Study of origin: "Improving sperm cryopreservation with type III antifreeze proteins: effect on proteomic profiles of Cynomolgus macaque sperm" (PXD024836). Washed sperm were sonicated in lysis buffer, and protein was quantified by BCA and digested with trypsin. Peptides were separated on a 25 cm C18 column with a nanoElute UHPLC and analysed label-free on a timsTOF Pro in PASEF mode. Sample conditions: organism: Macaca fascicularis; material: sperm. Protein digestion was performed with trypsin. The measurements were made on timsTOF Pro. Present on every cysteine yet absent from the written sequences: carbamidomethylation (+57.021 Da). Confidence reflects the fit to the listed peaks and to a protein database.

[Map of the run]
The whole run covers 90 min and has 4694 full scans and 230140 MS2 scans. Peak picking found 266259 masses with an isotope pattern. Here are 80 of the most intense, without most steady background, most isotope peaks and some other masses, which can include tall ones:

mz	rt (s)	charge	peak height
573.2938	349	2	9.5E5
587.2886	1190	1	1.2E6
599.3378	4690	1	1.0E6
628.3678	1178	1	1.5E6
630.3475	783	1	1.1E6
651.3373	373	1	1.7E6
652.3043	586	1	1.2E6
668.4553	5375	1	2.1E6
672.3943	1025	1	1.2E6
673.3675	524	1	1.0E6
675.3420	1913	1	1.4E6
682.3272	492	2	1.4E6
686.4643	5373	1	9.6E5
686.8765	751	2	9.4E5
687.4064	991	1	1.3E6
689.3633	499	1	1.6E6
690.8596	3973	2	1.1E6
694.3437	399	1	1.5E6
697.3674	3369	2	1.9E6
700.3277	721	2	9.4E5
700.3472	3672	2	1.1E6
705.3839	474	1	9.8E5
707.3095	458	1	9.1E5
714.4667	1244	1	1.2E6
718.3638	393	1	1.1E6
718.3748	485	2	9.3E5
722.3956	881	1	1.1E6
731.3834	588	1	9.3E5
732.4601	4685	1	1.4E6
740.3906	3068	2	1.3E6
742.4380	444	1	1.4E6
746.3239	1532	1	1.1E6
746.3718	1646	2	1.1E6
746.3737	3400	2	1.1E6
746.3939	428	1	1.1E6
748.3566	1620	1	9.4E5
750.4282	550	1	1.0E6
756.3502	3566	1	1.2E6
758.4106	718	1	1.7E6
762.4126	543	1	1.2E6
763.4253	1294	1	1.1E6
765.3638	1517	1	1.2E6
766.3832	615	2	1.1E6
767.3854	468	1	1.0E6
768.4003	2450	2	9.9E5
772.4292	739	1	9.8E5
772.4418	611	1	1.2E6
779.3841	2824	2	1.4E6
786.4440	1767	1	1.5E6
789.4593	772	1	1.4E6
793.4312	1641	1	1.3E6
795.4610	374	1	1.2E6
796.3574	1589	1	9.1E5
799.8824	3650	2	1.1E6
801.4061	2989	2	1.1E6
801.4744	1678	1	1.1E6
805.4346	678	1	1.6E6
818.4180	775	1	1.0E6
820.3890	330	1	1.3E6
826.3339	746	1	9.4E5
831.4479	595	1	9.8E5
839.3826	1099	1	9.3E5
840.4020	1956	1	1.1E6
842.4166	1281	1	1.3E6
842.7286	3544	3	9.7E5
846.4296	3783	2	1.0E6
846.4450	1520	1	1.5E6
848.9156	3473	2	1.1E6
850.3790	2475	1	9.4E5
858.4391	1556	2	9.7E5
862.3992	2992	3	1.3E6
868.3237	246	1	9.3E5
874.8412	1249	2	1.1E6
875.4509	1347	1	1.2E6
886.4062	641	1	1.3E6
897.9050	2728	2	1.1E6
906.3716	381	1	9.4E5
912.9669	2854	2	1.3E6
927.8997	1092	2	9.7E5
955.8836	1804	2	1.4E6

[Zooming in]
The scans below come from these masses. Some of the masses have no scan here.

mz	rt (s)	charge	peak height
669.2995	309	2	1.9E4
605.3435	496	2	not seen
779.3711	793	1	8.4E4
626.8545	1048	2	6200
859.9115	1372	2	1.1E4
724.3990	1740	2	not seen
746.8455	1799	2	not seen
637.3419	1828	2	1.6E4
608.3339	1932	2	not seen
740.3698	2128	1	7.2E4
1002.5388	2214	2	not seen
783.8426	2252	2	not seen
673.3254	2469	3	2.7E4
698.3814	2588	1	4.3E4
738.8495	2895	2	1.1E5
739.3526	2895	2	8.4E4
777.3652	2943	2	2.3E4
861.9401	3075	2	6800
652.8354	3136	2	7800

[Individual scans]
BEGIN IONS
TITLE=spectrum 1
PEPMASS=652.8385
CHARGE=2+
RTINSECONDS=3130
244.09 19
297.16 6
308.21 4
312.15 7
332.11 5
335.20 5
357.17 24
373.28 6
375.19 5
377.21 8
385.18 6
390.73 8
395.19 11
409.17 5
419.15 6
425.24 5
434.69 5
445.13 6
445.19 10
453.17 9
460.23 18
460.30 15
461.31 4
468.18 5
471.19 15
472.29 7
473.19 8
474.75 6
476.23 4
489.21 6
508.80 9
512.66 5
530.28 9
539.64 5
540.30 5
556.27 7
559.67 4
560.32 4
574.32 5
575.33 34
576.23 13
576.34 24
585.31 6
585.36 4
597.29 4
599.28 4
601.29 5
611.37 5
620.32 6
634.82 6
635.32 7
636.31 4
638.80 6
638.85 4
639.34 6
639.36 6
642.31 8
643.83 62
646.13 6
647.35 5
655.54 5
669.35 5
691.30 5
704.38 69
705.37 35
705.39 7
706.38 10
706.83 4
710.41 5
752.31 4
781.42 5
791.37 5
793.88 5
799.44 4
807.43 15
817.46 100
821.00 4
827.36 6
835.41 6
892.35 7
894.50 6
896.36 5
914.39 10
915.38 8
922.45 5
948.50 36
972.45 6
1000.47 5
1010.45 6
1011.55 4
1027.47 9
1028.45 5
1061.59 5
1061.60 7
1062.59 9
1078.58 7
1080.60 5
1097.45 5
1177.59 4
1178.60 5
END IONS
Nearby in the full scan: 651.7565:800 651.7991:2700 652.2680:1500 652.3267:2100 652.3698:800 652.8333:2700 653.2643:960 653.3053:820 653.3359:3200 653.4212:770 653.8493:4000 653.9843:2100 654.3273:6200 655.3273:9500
Best hit: QDLMIEDSLLK
Estimated confidence: 99%
Fragment annotation: 244.09 (b2) | 332.11 (int EDS) | 357.17 (b3) | 373.28 (y3) | 460.30 (y4) | 471.19 (b4-NH3) | 474.75 (y8++) | 575.33 (y5) | 601.29 (b5) | 643.83 (precursor-H2O++) | 704.38 (y6) | 799.44 (y7-H2O) | 817.46 (y7) | 827.36 (b7-H2O) | 914.39 (b8-H2O) | 915.38 (b8-NH3) | 948.50 (y8) | 1027.47 (b9-H2O) | 1028.45 (b9-NH3) | 1061.59 (y9)

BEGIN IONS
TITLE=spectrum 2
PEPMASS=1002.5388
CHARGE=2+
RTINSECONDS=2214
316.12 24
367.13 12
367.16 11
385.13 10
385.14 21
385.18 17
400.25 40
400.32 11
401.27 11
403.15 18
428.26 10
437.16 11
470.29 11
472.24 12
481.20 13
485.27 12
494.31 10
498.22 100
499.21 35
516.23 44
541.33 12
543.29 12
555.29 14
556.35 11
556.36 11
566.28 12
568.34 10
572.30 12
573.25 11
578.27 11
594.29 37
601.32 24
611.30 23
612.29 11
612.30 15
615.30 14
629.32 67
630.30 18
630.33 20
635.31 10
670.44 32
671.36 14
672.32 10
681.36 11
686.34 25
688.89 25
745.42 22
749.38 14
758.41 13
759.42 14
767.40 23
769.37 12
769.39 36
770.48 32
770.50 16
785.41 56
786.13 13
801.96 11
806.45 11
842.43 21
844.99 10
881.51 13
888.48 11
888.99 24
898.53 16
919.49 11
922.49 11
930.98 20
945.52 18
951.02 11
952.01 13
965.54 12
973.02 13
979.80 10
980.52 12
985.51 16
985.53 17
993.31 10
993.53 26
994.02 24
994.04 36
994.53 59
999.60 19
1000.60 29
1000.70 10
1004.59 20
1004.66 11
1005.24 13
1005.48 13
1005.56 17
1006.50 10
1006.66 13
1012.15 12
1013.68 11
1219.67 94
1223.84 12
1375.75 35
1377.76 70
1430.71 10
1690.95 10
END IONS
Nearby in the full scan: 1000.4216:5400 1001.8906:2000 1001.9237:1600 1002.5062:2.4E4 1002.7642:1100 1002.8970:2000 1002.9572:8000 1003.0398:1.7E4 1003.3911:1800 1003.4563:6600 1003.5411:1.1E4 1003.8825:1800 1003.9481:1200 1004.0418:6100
Best hit: NNSSLIGVGYTQTLRPGVK
Estimated confidence: 99%
Fragment annotation: 316.12 (b3) | 385.14 (b4-H2O) | 400.25 (y4) | 403.15 (b4) | 498.22 (b5-H2O) | 499.21 (b5-NH3) | 516.23 (b5) | 556.36 (y5) | 601.32 (y11-H2O++) | 611.30 (b6-H2O) | 612.30 (b6-NH3) | 629.32 (b6) | 686.34 (b7) | 767.40 (b8-H2O) | 770.50 (y7) | 785.41 (b8) | 842.43 (b9) | 844.99 (y16++) | 881.51 (y8-NH3) | 898.53 (y8) | 945.52 (y18++) | 993.53 (precursor-H2O++) | 994.04 (precursor-NH3++) | 999.60 (y9) | 1005.48 (b10) | 1219.67 (y11) | 1375.75 (y13) | 1430.71 (b14-H2O)

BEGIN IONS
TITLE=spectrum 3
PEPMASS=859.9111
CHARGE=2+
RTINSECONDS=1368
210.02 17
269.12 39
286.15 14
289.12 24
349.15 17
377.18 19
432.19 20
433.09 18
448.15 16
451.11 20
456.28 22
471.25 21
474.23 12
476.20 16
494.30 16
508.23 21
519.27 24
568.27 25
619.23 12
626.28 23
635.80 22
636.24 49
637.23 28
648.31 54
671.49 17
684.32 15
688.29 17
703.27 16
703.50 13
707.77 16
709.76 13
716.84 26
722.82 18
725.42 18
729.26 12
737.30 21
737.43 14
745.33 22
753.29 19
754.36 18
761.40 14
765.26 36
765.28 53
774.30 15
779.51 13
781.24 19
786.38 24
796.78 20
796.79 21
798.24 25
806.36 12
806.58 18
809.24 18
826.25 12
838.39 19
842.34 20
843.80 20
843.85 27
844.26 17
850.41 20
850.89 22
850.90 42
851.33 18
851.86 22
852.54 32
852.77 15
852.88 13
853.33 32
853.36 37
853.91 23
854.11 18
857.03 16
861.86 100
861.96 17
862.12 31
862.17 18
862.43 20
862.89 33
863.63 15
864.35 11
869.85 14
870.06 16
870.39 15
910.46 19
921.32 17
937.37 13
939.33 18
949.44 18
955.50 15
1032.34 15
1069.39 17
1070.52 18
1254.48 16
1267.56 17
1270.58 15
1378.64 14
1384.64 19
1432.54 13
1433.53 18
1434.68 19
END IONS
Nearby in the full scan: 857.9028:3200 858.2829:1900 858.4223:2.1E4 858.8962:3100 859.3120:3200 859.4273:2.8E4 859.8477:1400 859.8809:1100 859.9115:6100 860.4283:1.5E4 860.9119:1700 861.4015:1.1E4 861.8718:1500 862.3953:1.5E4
Best hit: not identified

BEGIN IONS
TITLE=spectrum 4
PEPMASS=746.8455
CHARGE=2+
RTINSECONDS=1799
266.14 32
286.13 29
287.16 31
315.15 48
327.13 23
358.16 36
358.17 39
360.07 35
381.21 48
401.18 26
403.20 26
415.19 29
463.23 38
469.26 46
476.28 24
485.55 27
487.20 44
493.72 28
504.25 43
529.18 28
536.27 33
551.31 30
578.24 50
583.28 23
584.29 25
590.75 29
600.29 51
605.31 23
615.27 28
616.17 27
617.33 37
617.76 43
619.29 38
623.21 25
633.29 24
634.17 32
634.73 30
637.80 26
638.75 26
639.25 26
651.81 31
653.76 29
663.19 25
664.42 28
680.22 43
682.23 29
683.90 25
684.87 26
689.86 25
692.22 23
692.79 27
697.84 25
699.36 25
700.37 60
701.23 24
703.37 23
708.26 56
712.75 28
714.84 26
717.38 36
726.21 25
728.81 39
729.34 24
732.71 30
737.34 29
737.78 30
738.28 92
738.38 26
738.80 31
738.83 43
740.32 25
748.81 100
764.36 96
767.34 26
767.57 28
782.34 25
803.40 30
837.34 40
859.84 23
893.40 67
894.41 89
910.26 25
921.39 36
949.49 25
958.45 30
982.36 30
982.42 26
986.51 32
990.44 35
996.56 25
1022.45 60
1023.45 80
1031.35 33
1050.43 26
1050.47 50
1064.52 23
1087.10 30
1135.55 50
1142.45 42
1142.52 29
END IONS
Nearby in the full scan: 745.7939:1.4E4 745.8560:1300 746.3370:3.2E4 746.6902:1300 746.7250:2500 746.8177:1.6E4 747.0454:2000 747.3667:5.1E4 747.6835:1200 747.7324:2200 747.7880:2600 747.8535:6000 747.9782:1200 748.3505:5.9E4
Best hit: LDELEEM(+15.99)LTNNR
Estimated confidence: 90%
Fragment annotation: 358.16 (b3) | 403.20 (y3) | 504.25 (y4) | 600.29 (b5) | 617.33 (y5) | 700.37 (y6-CH4SO) | 714.84 (precursor-CH4SO++) | 729.34 (b6) | 764.36 (y6) | 893.40 (y7) | 958.45 (y8-CH4SO) | 1022.45 (y8) | 1135.55 (y9)

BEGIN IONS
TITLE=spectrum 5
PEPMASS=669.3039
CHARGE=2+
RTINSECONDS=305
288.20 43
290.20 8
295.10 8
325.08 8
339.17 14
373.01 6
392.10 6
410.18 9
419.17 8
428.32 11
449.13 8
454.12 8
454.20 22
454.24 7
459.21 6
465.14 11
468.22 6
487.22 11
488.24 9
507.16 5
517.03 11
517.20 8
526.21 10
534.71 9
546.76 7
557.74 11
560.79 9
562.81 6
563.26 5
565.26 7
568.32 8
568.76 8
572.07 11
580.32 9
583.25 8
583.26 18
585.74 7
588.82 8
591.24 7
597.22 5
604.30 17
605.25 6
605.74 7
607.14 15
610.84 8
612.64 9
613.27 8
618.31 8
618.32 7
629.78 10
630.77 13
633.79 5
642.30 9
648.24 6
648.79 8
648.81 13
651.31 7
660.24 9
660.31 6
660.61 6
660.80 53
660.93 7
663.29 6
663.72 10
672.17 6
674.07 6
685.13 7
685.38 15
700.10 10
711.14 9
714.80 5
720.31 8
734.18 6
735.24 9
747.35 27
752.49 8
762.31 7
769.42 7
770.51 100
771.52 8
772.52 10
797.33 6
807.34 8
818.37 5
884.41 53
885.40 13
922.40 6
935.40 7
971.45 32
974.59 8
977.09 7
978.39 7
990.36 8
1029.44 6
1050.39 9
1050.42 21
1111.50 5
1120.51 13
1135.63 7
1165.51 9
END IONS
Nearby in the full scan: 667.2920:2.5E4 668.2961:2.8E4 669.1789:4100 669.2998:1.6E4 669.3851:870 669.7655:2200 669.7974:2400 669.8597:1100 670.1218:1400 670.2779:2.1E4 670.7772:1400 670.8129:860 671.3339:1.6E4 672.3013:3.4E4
Best hit: ATGHSHESQDLR
Estimated confidence: 99%
Fragment annotation: 288.20 (y2) | 454.20 (b5) | 517.20 (b10-NH3++) | 583.26 (y10++) | 618.32 (y5) | 633.79 (y11++) | 660.31 (precursor-H2O++) | 660.80 (precursor-NH3++) | 720.31 (b7) | 747.35 (y6) | 807.34 (b8) | 884.41 (y7) | 935.40 (b9) | 971.45 (y8) | 1050.42 (b10)

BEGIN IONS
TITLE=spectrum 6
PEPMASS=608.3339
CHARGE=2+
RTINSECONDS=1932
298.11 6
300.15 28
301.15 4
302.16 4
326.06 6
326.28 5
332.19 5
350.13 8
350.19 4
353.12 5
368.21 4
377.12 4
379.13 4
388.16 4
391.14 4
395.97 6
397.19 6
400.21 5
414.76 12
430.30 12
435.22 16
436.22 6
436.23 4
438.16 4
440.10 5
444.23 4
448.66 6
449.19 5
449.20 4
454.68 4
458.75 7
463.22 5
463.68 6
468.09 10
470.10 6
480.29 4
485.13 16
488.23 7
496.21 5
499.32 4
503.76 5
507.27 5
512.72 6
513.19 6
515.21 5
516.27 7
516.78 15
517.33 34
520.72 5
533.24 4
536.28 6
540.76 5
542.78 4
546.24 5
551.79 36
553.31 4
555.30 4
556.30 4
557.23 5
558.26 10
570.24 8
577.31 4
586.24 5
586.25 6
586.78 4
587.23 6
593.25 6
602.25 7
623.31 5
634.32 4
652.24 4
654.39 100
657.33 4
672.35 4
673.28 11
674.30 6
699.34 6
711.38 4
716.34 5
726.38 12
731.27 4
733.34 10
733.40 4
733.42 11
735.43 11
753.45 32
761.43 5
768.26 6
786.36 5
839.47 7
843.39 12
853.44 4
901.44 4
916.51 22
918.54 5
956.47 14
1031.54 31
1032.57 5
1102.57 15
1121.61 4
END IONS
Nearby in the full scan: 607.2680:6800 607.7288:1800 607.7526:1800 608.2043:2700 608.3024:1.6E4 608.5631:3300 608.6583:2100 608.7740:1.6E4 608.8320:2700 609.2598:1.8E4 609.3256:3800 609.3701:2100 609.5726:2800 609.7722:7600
Best hit: LADYVHSLGLK
Estimated confidence: 99%
Fragment annotation: 300.15 (b3) | 430.30 (y4) | 449.20 (int ADYV) | 458.75 (y8++) | 463.22 (b4) | 499.32 (y5-H2O) | 507.27 (y9-H2O++) | 516.27 (y9++) | 517.33 (y5) | 542.78 (y10-H2O++) | 551.79 (y10++) | 654.39 (y6) | 699.34 (b6) | 735.43 (y7-H2O) | 753.45 (y7) | 786.36 (b7) | 916.51 (y8) | 956.47 (b9) | 1031.54 (y9) | 1102.57 (y10)

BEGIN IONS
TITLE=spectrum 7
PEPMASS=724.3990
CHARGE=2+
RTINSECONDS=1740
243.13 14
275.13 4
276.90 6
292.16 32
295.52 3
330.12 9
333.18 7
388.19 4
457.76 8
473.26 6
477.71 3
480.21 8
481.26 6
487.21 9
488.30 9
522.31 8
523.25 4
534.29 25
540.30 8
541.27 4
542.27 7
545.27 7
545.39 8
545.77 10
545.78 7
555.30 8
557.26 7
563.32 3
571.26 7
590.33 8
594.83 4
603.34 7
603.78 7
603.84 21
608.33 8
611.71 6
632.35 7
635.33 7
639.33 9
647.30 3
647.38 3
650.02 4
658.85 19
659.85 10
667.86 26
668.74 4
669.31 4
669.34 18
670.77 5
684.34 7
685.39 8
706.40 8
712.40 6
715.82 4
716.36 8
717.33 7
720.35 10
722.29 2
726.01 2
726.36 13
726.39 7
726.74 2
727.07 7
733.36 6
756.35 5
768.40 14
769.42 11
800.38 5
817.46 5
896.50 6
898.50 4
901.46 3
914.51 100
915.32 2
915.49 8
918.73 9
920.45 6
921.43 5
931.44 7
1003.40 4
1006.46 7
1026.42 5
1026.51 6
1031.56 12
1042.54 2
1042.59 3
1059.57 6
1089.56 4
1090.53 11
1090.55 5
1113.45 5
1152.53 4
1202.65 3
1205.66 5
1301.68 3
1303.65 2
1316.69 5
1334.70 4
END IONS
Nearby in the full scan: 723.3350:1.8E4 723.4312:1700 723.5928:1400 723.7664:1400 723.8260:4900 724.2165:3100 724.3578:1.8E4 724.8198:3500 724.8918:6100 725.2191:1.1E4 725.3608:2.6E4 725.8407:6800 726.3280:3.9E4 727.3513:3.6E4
Best hit: LEYKPTVEEIVK
Estimated confidence: 99%
Fragment annotation: 243.13 (b2) | 388.19 (b3-H2O) | 457.76 (y8++) | 488.30 (y4) | 534.29 (b4) | 545.27 (b9++) | 594.83 (y10-NH3++) | 603.34 (y10++) | 658.85 (y11-H2O++) | 667.86 (y11++) | 669.34 (int PTVEEI) | 817.46 (y7) | 896.50 (y8-H2O) | 914.51 (y8) | 1042.59 (y9) | 1089.56 (b9) | 1202.65 (b10) | 1205.66 (y10) | 1301.68 (b11) | 1316.69 (y11-H2O) | 1334.70 (y11)

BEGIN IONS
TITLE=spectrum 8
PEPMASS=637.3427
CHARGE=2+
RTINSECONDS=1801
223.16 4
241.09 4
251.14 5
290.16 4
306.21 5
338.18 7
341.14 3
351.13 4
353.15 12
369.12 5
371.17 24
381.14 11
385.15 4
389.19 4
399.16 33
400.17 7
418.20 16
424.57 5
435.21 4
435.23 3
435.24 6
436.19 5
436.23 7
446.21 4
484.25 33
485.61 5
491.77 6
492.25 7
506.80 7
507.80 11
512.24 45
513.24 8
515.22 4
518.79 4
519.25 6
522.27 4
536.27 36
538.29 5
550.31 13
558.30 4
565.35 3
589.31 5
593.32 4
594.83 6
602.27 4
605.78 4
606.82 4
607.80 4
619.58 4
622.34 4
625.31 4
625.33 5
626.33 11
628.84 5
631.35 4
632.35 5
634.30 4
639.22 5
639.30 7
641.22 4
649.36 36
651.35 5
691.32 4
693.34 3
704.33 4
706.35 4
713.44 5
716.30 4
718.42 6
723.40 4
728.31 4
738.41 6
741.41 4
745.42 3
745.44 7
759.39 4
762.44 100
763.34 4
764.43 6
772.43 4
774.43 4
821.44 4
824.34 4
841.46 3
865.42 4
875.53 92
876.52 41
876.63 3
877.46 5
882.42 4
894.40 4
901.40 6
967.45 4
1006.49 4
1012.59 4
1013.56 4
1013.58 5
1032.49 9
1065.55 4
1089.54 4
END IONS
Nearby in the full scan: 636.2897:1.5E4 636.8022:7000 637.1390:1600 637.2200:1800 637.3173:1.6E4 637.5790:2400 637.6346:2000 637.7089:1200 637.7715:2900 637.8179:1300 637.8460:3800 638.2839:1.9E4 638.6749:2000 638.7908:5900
Best hit: SSSHLLLTPYR
Estimated confidence: 99%
Fragment annotation: 338.18 (y2) | 371.17 (a4) | 381.14 (b4-H2O) | 399.16 (b4) | 435.24 (y3) | 484.25 (a5) | 506.80 (y8++) | 512.24 (b5) | 519.25 (y4-NH3) | 536.27 (y4) | 550.31 (y9++) | 625.33 (b6) | 628.84 (precursor-NH3++) | 631.35 (y5-H2O) | 649.36 (y5) | 738.41 (b7) | 745.42 (y6-NH3) | 762.44 (y6) | 821.44 (b8-H2O) | 875.53 (y7) | 1012.59 (y8) | 1013.58 (y8 13C)

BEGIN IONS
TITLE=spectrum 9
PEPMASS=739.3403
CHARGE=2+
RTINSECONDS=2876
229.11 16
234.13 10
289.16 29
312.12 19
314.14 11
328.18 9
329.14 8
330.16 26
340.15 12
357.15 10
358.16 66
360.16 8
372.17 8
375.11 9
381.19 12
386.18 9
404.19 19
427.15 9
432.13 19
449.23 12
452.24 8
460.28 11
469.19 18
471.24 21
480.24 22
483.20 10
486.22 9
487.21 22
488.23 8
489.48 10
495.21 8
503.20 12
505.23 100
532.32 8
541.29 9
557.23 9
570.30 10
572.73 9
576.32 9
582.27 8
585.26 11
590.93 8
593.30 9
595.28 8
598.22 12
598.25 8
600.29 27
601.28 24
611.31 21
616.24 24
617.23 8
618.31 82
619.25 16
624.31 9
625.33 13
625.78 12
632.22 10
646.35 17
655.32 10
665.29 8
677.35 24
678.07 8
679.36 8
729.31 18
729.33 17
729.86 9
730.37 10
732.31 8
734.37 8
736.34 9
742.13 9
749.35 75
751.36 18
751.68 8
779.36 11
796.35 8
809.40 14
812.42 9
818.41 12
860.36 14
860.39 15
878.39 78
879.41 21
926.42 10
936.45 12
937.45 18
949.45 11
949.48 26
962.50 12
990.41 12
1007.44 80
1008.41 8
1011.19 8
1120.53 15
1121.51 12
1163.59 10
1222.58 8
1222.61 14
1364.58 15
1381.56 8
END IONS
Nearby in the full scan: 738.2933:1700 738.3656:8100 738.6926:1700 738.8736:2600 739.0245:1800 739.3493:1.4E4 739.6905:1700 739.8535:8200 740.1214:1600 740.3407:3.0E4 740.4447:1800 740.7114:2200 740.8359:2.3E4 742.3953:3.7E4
Against scan 4, the neutral mass is about 15.01 Da lighter. Recurring here: that scan's b3, b5 and b6. Moved by the same mass: that scan's y6 to 749.35, y7 to 878.39, y8 to 1007.44, y9 to 1120.53.
Best hit: LDELEEMLTN(+0.98)NR
Estimated confidence: 90%
Competing matches: LDELEEMLTNN(+0.98)R (10%)
The fragments leave the site open.
Fragment annotation (top candidate): 229.11 (b2) | 289.16 (y2) | 330.16 (a3) | 340.15 (b3-H2O) | 358.16 (b3) | 372.17 (int ELE) | 386.18 (y3-H2O) | 404.19 (y3) | 471.24 (b4) | 495.21 (y8-H2O++) | 505.23 (y4) | 582.27 (b5-H2O) | 600.29 (b5) | 601.28 (y5-NH3) | 618.31 (y5) | 729.33 (b6) | 749.35 (y6) | 860.36 (b7) | 860.39 (y7-H2O) | 878.39 (y7) | 990.41 (y8-NH3) | 1007.44 (y8) | 1120.53 (y9) | 1364.58 (y11)

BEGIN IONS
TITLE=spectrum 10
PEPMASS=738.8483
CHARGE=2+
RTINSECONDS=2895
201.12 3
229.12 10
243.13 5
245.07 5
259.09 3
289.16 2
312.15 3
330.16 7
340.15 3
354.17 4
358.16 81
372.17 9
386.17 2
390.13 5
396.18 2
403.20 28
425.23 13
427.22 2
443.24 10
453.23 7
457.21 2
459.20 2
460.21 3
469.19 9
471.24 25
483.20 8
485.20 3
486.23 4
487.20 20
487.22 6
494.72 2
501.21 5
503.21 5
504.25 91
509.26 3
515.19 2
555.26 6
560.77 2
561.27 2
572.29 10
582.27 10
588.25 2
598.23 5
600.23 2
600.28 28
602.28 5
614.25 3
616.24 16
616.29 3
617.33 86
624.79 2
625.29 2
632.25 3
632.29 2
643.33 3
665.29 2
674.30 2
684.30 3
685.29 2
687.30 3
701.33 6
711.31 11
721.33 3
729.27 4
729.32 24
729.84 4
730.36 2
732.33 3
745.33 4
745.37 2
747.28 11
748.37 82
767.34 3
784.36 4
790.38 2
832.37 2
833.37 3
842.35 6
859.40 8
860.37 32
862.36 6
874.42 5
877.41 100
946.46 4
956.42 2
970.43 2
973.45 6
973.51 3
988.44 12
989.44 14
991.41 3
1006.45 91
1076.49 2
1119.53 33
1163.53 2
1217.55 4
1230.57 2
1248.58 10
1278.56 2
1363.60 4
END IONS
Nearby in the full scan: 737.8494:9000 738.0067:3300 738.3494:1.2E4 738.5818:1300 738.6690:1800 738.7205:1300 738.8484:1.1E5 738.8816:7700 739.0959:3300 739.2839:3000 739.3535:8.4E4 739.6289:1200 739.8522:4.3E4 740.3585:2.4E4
Relative to scan 9, this peptide measures about 0.98 Da lighter. The peaks in common include scan 9's b2, b3, b4, b5, b6, b7 and y2. Moved by the same mass: that scan's y3 to 403.20, y4 to 504.25, y5 to 617.33, y6 to 748.37, y7 to 877.41.
Best hit: LDELEEMLTNNR
Estimated confidence: 99%
Fragment annotation: 201.12 (a2) | 229.12 (b2) | 243.13 (int EL) | 245.07 (int DE) | 259.09 (int EE) | 289.16 (y2) | 330.16 (a3) | 340.15 (b3-H2O) | 354.17 (int ELE-H2O) | 358.16 (b3) | 372.17 (int ELE) | 386.17 (y3-NH3) | 390.13 (int EEM) | 403.20 (y3) | 443.24 (a4) | 453.23 (b4-H2O) | 460.21 (int MLTN) | 471.24 (b4) | 486.23 (y4-H2O) | 487.20 (int DELE) | 487.22 (y4-NH3) | 494.72 (y8-H2O++) | 501.21 (int ELEE) | 503.21 (int LEEM) | 504.25 (y4) | 572.29 (a5) | 582.27 (b5-H2O) | 600.28 (b5) | 617.33 (y5) | 624.79 (y10++) | 625.29 (y10++ 13C) | 701.33 (a6) | 711.31 (b6-H2O) | 729.32 (b6) | 729.84 (precursor-H2O++) | 730.36 (y6-H2O) | 748.37 (y6) | 832.37 (a7) | 842.35 (b7-H2O) | 859.40 (y7-H2O) | 860.37 (b7) | 877.41 (y7) | 973.45 (b8) | 988.44 (y8-H2O) | 989.44 (y8-NH3) | 1006.45 (y8) | 1119.53 (y9) | 1230.57 (y10-H2O) | 1248.58 (y10) | 1363.60 (y11)

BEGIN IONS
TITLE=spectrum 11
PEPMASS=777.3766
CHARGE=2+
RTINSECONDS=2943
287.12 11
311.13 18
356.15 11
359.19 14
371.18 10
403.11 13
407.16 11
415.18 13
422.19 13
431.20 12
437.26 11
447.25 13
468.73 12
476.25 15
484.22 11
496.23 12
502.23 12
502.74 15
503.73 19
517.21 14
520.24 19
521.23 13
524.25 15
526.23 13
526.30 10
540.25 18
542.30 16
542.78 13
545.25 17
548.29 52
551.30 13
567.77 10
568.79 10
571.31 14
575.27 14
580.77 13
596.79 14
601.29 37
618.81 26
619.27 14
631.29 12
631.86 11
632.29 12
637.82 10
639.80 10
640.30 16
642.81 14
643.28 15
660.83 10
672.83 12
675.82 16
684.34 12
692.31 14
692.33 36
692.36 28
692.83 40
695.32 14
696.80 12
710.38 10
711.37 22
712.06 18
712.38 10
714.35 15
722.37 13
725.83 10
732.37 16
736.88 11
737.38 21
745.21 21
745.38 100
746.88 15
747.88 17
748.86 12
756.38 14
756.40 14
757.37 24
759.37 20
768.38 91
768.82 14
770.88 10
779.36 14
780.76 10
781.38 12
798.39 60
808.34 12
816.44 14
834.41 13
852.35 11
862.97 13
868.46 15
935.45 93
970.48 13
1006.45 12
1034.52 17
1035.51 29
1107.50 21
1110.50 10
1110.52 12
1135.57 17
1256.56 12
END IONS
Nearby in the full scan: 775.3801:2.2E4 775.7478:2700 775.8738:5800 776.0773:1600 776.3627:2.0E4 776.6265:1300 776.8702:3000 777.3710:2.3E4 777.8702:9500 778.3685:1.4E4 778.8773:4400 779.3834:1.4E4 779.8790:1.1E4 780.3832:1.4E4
Best hit: GLM(+15.99)TTVHSYTATQK
Estimated confidence: 99%
Fragment annotation: 359.19 (y3-NH3) | 447.25 (y4) | 502.23 (b5-H2O) | 503.73 (b9++) | 520.24 (b5) | 545.25 (b10-H2O++) | 548.29 (y5) | 580.77 (b11-H2O++) | 601.29 (b6-H2O) | 618.81 (y11++) | 631.29 (b12-H2O++) | 640.30 (b12++) | 692.33 (y12++) | 692.83 (y12++ 13C) | 695.32 (b13-H2O++) | 711.37 (y6) | 745.38 (precursor-CH4SO++) | 748.86 (y13++) | 756.38 (b7) | 768.38 (precursor-H2O++) | 781.38 (y7-NH3) | 798.39 (y7) | 935.45 (y8) | 1006.45 (b9) | 1034.52 (y9) | 1107.50 (b10) | 1135.57 (y10)

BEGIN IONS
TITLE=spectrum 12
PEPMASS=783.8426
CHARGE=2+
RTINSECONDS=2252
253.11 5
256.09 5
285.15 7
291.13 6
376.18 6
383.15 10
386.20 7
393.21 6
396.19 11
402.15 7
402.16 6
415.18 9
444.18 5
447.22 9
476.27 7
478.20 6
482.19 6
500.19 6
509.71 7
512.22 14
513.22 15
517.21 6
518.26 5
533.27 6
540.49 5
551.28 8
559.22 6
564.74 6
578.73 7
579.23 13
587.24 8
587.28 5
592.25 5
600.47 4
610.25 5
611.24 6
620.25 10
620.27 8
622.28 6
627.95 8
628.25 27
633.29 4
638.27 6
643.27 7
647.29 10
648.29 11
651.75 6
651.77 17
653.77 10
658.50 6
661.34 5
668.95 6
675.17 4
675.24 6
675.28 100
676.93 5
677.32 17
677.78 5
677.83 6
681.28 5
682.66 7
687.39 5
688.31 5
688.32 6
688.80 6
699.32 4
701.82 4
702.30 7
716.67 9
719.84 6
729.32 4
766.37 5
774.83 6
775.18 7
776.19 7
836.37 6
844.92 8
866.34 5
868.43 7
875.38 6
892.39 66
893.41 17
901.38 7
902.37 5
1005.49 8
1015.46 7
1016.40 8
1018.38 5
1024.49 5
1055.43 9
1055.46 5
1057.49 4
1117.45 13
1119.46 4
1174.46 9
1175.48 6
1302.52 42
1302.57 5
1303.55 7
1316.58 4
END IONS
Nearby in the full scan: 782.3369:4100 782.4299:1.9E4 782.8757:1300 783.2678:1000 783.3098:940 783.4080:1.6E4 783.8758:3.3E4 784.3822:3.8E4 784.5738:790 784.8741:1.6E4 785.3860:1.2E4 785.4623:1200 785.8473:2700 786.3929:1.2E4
Best hit: HNPYYPEDTGQVF
Estimated confidence: 99%
Fragment annotation: 285.15 (int GQV) | 376.18 (y3-NH3) | 386.20 (int TGQV) | 393.21 (y3) | 402.16 (int DTGQ) | 500.19 (b8-NH3++) | 512.22 (b4) | 533.27 (y5-H2O) | 551.28 (y5) | 559.22 (b9++) | 578.73 (b10-H2O++) | 579.23 (b10-NH3++) | 628.25 (int PEDTGQ) | 643.27 (b11-NH3++) | 647.29 (a5) | 648.29 (y6-H2O) | 651.77 (b11++) | 675.28 (b5) | 774.83 (precursor-H2O++) | 875.38 (y8-NH3) | 892.39 (y8) | 901.38 (b7) | 1016.40 (b8) | 1055.46 (y9) | 1117.45 (b9) | 1174.46 (b10) | 1302.52 (b11)

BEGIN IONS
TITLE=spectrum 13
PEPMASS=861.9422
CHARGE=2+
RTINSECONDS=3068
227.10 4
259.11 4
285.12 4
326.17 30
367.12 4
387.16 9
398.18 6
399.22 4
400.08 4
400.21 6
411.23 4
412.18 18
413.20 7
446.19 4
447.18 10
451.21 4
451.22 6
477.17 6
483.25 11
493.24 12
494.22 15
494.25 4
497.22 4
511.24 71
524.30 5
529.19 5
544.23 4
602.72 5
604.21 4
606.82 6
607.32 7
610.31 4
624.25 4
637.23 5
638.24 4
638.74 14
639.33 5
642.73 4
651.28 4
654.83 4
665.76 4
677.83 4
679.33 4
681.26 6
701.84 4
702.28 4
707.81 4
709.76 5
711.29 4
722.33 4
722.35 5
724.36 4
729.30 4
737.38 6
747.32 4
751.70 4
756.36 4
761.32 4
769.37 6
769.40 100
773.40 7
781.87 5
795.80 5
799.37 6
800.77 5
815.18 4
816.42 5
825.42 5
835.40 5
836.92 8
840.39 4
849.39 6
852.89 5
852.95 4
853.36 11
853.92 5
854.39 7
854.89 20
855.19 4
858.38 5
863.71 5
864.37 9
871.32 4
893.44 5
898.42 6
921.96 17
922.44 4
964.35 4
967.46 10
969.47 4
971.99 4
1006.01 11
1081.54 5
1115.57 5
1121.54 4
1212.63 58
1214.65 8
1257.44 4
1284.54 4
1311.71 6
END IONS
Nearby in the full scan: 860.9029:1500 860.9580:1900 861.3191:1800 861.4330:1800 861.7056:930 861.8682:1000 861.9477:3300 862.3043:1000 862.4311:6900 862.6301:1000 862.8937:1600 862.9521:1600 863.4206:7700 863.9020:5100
Best hit: unidentified

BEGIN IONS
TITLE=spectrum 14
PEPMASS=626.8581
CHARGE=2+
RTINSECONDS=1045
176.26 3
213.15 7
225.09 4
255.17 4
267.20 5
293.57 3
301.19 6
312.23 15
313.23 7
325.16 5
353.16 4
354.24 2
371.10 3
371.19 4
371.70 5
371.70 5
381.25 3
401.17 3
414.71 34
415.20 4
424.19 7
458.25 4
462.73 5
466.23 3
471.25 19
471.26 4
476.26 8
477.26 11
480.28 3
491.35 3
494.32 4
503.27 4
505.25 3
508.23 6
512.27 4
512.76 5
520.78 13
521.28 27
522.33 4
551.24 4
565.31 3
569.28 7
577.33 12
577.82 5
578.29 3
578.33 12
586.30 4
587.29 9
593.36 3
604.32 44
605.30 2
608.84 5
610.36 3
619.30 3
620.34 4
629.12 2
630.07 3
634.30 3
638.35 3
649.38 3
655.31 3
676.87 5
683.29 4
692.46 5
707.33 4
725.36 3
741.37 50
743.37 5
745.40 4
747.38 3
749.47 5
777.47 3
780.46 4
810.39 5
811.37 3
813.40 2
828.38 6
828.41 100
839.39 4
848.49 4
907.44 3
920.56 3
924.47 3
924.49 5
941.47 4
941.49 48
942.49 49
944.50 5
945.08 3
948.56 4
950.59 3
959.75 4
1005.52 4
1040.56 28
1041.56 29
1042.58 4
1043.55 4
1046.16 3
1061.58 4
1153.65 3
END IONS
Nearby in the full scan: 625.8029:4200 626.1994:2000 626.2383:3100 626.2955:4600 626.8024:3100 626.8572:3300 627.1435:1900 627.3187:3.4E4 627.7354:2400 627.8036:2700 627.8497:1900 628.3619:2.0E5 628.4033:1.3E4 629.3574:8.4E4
Best hit: VLVISHQAVMR
Estimated confidence: 99%
Fragment annotation: 312.23 (b3) | 371.19 (y6++) | 414.71 (y7++) | 424.19 (int SHQA) | 458.25 (y4-H2O) | 462.73 (y8-NH3++) | 471.25 (y8++) | 476.26 (y4) | 494.32 (b5-H2O) | 512.27 (y9-NH3++) | 520.78 (y9++) | 577.33 (y10++) | 587.29 (y5-NH3) | 604.32 (y5) | 741.37 (y6) | 777.47 (b7) | 810.39 (y7-H2O) | 811.37 (y7-NH3) | 828.41 (y7) | 848.49 (b8) | 924.47 (y8-NH3) | 941.49 (y8) | 942.49 (y8 13C) | 1040.56 (y9) | 1041.56 (y9 13C) | 1061.58 (b10-NH3) | 1153.65 (y10)

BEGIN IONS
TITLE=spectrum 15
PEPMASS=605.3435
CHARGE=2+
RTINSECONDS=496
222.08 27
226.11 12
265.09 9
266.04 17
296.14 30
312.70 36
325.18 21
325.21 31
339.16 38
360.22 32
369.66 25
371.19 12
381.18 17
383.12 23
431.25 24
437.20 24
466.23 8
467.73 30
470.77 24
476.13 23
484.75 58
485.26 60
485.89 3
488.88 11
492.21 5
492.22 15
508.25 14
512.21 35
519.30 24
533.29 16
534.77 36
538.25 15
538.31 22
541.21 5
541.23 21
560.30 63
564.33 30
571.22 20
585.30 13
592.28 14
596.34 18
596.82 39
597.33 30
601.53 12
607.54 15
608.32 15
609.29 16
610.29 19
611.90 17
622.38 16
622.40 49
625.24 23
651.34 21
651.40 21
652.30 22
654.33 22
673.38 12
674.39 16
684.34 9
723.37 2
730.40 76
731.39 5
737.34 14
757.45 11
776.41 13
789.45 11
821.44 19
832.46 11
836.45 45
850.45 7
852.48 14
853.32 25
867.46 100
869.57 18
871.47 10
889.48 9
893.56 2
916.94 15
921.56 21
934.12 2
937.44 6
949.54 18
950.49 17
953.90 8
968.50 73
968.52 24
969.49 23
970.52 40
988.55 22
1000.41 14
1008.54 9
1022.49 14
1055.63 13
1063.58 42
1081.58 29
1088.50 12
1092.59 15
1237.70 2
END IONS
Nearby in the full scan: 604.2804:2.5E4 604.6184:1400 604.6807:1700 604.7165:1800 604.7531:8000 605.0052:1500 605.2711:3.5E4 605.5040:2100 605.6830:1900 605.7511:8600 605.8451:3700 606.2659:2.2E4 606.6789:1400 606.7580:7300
Best hit: KITHGIEAVGGK
Estimated confidence: 99%
Fragment annotation: 360.22 (y4) | 371.19 (int GIEA) | 431.25 (y5) | 484.75 (y10++) | 485.26 (y10++ 13C) | 519.30 (b5-H2O) | 560.30 (y6) | 596.34 (precursor-H2O++) | 596.82 (precursor-NH3++) | 673.38 (y7) | 730.40 (y8) | 832.46 (b8-H2O) | 850.45 (y9-NH3) | 867.46 (y9) | 949.54 (b9) | 950.49 (y10-H2O) | 968.52 (y10) | 988.55 (b10-H2O) | 1063.58 (b11) | 1081.58 (y11)

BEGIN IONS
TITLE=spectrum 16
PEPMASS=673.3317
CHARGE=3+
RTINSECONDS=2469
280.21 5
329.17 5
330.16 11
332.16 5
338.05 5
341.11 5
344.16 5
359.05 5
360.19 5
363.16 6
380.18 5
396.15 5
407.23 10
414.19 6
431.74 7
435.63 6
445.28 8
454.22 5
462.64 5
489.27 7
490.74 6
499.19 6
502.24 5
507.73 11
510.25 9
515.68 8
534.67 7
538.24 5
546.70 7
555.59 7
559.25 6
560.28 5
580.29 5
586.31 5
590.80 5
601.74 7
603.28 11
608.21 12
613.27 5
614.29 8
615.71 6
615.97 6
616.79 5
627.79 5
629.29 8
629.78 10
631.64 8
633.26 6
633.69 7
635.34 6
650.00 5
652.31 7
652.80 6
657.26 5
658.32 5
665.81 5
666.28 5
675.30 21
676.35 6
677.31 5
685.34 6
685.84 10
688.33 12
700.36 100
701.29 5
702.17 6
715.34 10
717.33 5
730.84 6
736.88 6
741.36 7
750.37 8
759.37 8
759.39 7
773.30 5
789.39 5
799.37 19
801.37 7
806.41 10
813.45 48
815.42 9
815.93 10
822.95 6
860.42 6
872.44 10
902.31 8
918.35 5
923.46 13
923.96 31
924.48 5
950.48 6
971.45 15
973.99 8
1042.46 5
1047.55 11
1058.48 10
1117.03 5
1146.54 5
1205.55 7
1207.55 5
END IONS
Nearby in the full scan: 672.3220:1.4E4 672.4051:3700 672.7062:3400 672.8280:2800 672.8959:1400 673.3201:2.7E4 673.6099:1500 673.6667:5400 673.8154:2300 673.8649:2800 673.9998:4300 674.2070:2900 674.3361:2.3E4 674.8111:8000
Best hit: ATSEIFHGQSFLAT(-18.01)GSNLR
Estimated confidence: 80%
Competing matches: ATSEIFHGQSFLATGS(-18.01)NLR (5%)
The fragments leave the site open.
Fragment annotation (top candidate): 330.16 (int SEI) | 363.16 (int QSF) | 407.23 (y8++) | 489.27 (y4) | 502.24 (b5) | 603.28 (b11++) | 615.97 (y17+++) | 676.35 (y13-H2O++) | 685.34 (y13++) | 685.84 (y13++ 13C) | 700.36 (y7) | 750.37 (y14-NH3++) | 806.41 (y15-H2O++) | 813.45 (y8) | 815.42 (y15++) | 815.93 (y15++ 13C) | 923.46 (y17++) | 971.45 (b9) | 973.99 (y18++) | 1047.55 (y10) | 1058.48 (b10) | 1205.55 (b11)

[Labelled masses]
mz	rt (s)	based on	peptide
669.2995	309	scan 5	ATGHSHESQDLR
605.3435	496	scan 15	KITHGIEAVGGK
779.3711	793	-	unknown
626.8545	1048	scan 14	VLVISHQAVMR
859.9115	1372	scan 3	unknown
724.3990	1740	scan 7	LEYKPTVEEIVK
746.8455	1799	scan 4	LDELEEM(+15.99)LTNNR
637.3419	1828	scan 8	SSSHLLLTPYR
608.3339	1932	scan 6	LADYVHSLGLK
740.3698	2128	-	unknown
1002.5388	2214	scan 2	NNSSLIGVGYTQTLRPGVK
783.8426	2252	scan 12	HNPYYPEDTGQVF
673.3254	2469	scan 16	ATSEIFHGQSFLAT(-18.01)GSNLR (site uncertain)
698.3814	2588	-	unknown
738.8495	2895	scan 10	LDELEEMLTNNR
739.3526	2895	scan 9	LDELEEMLTN(+0.98)NR (site uncertain)
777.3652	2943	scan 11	GLM(+15.99)TTVHSYTATQK
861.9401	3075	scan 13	unknown
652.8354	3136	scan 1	QDLMIEDSLLK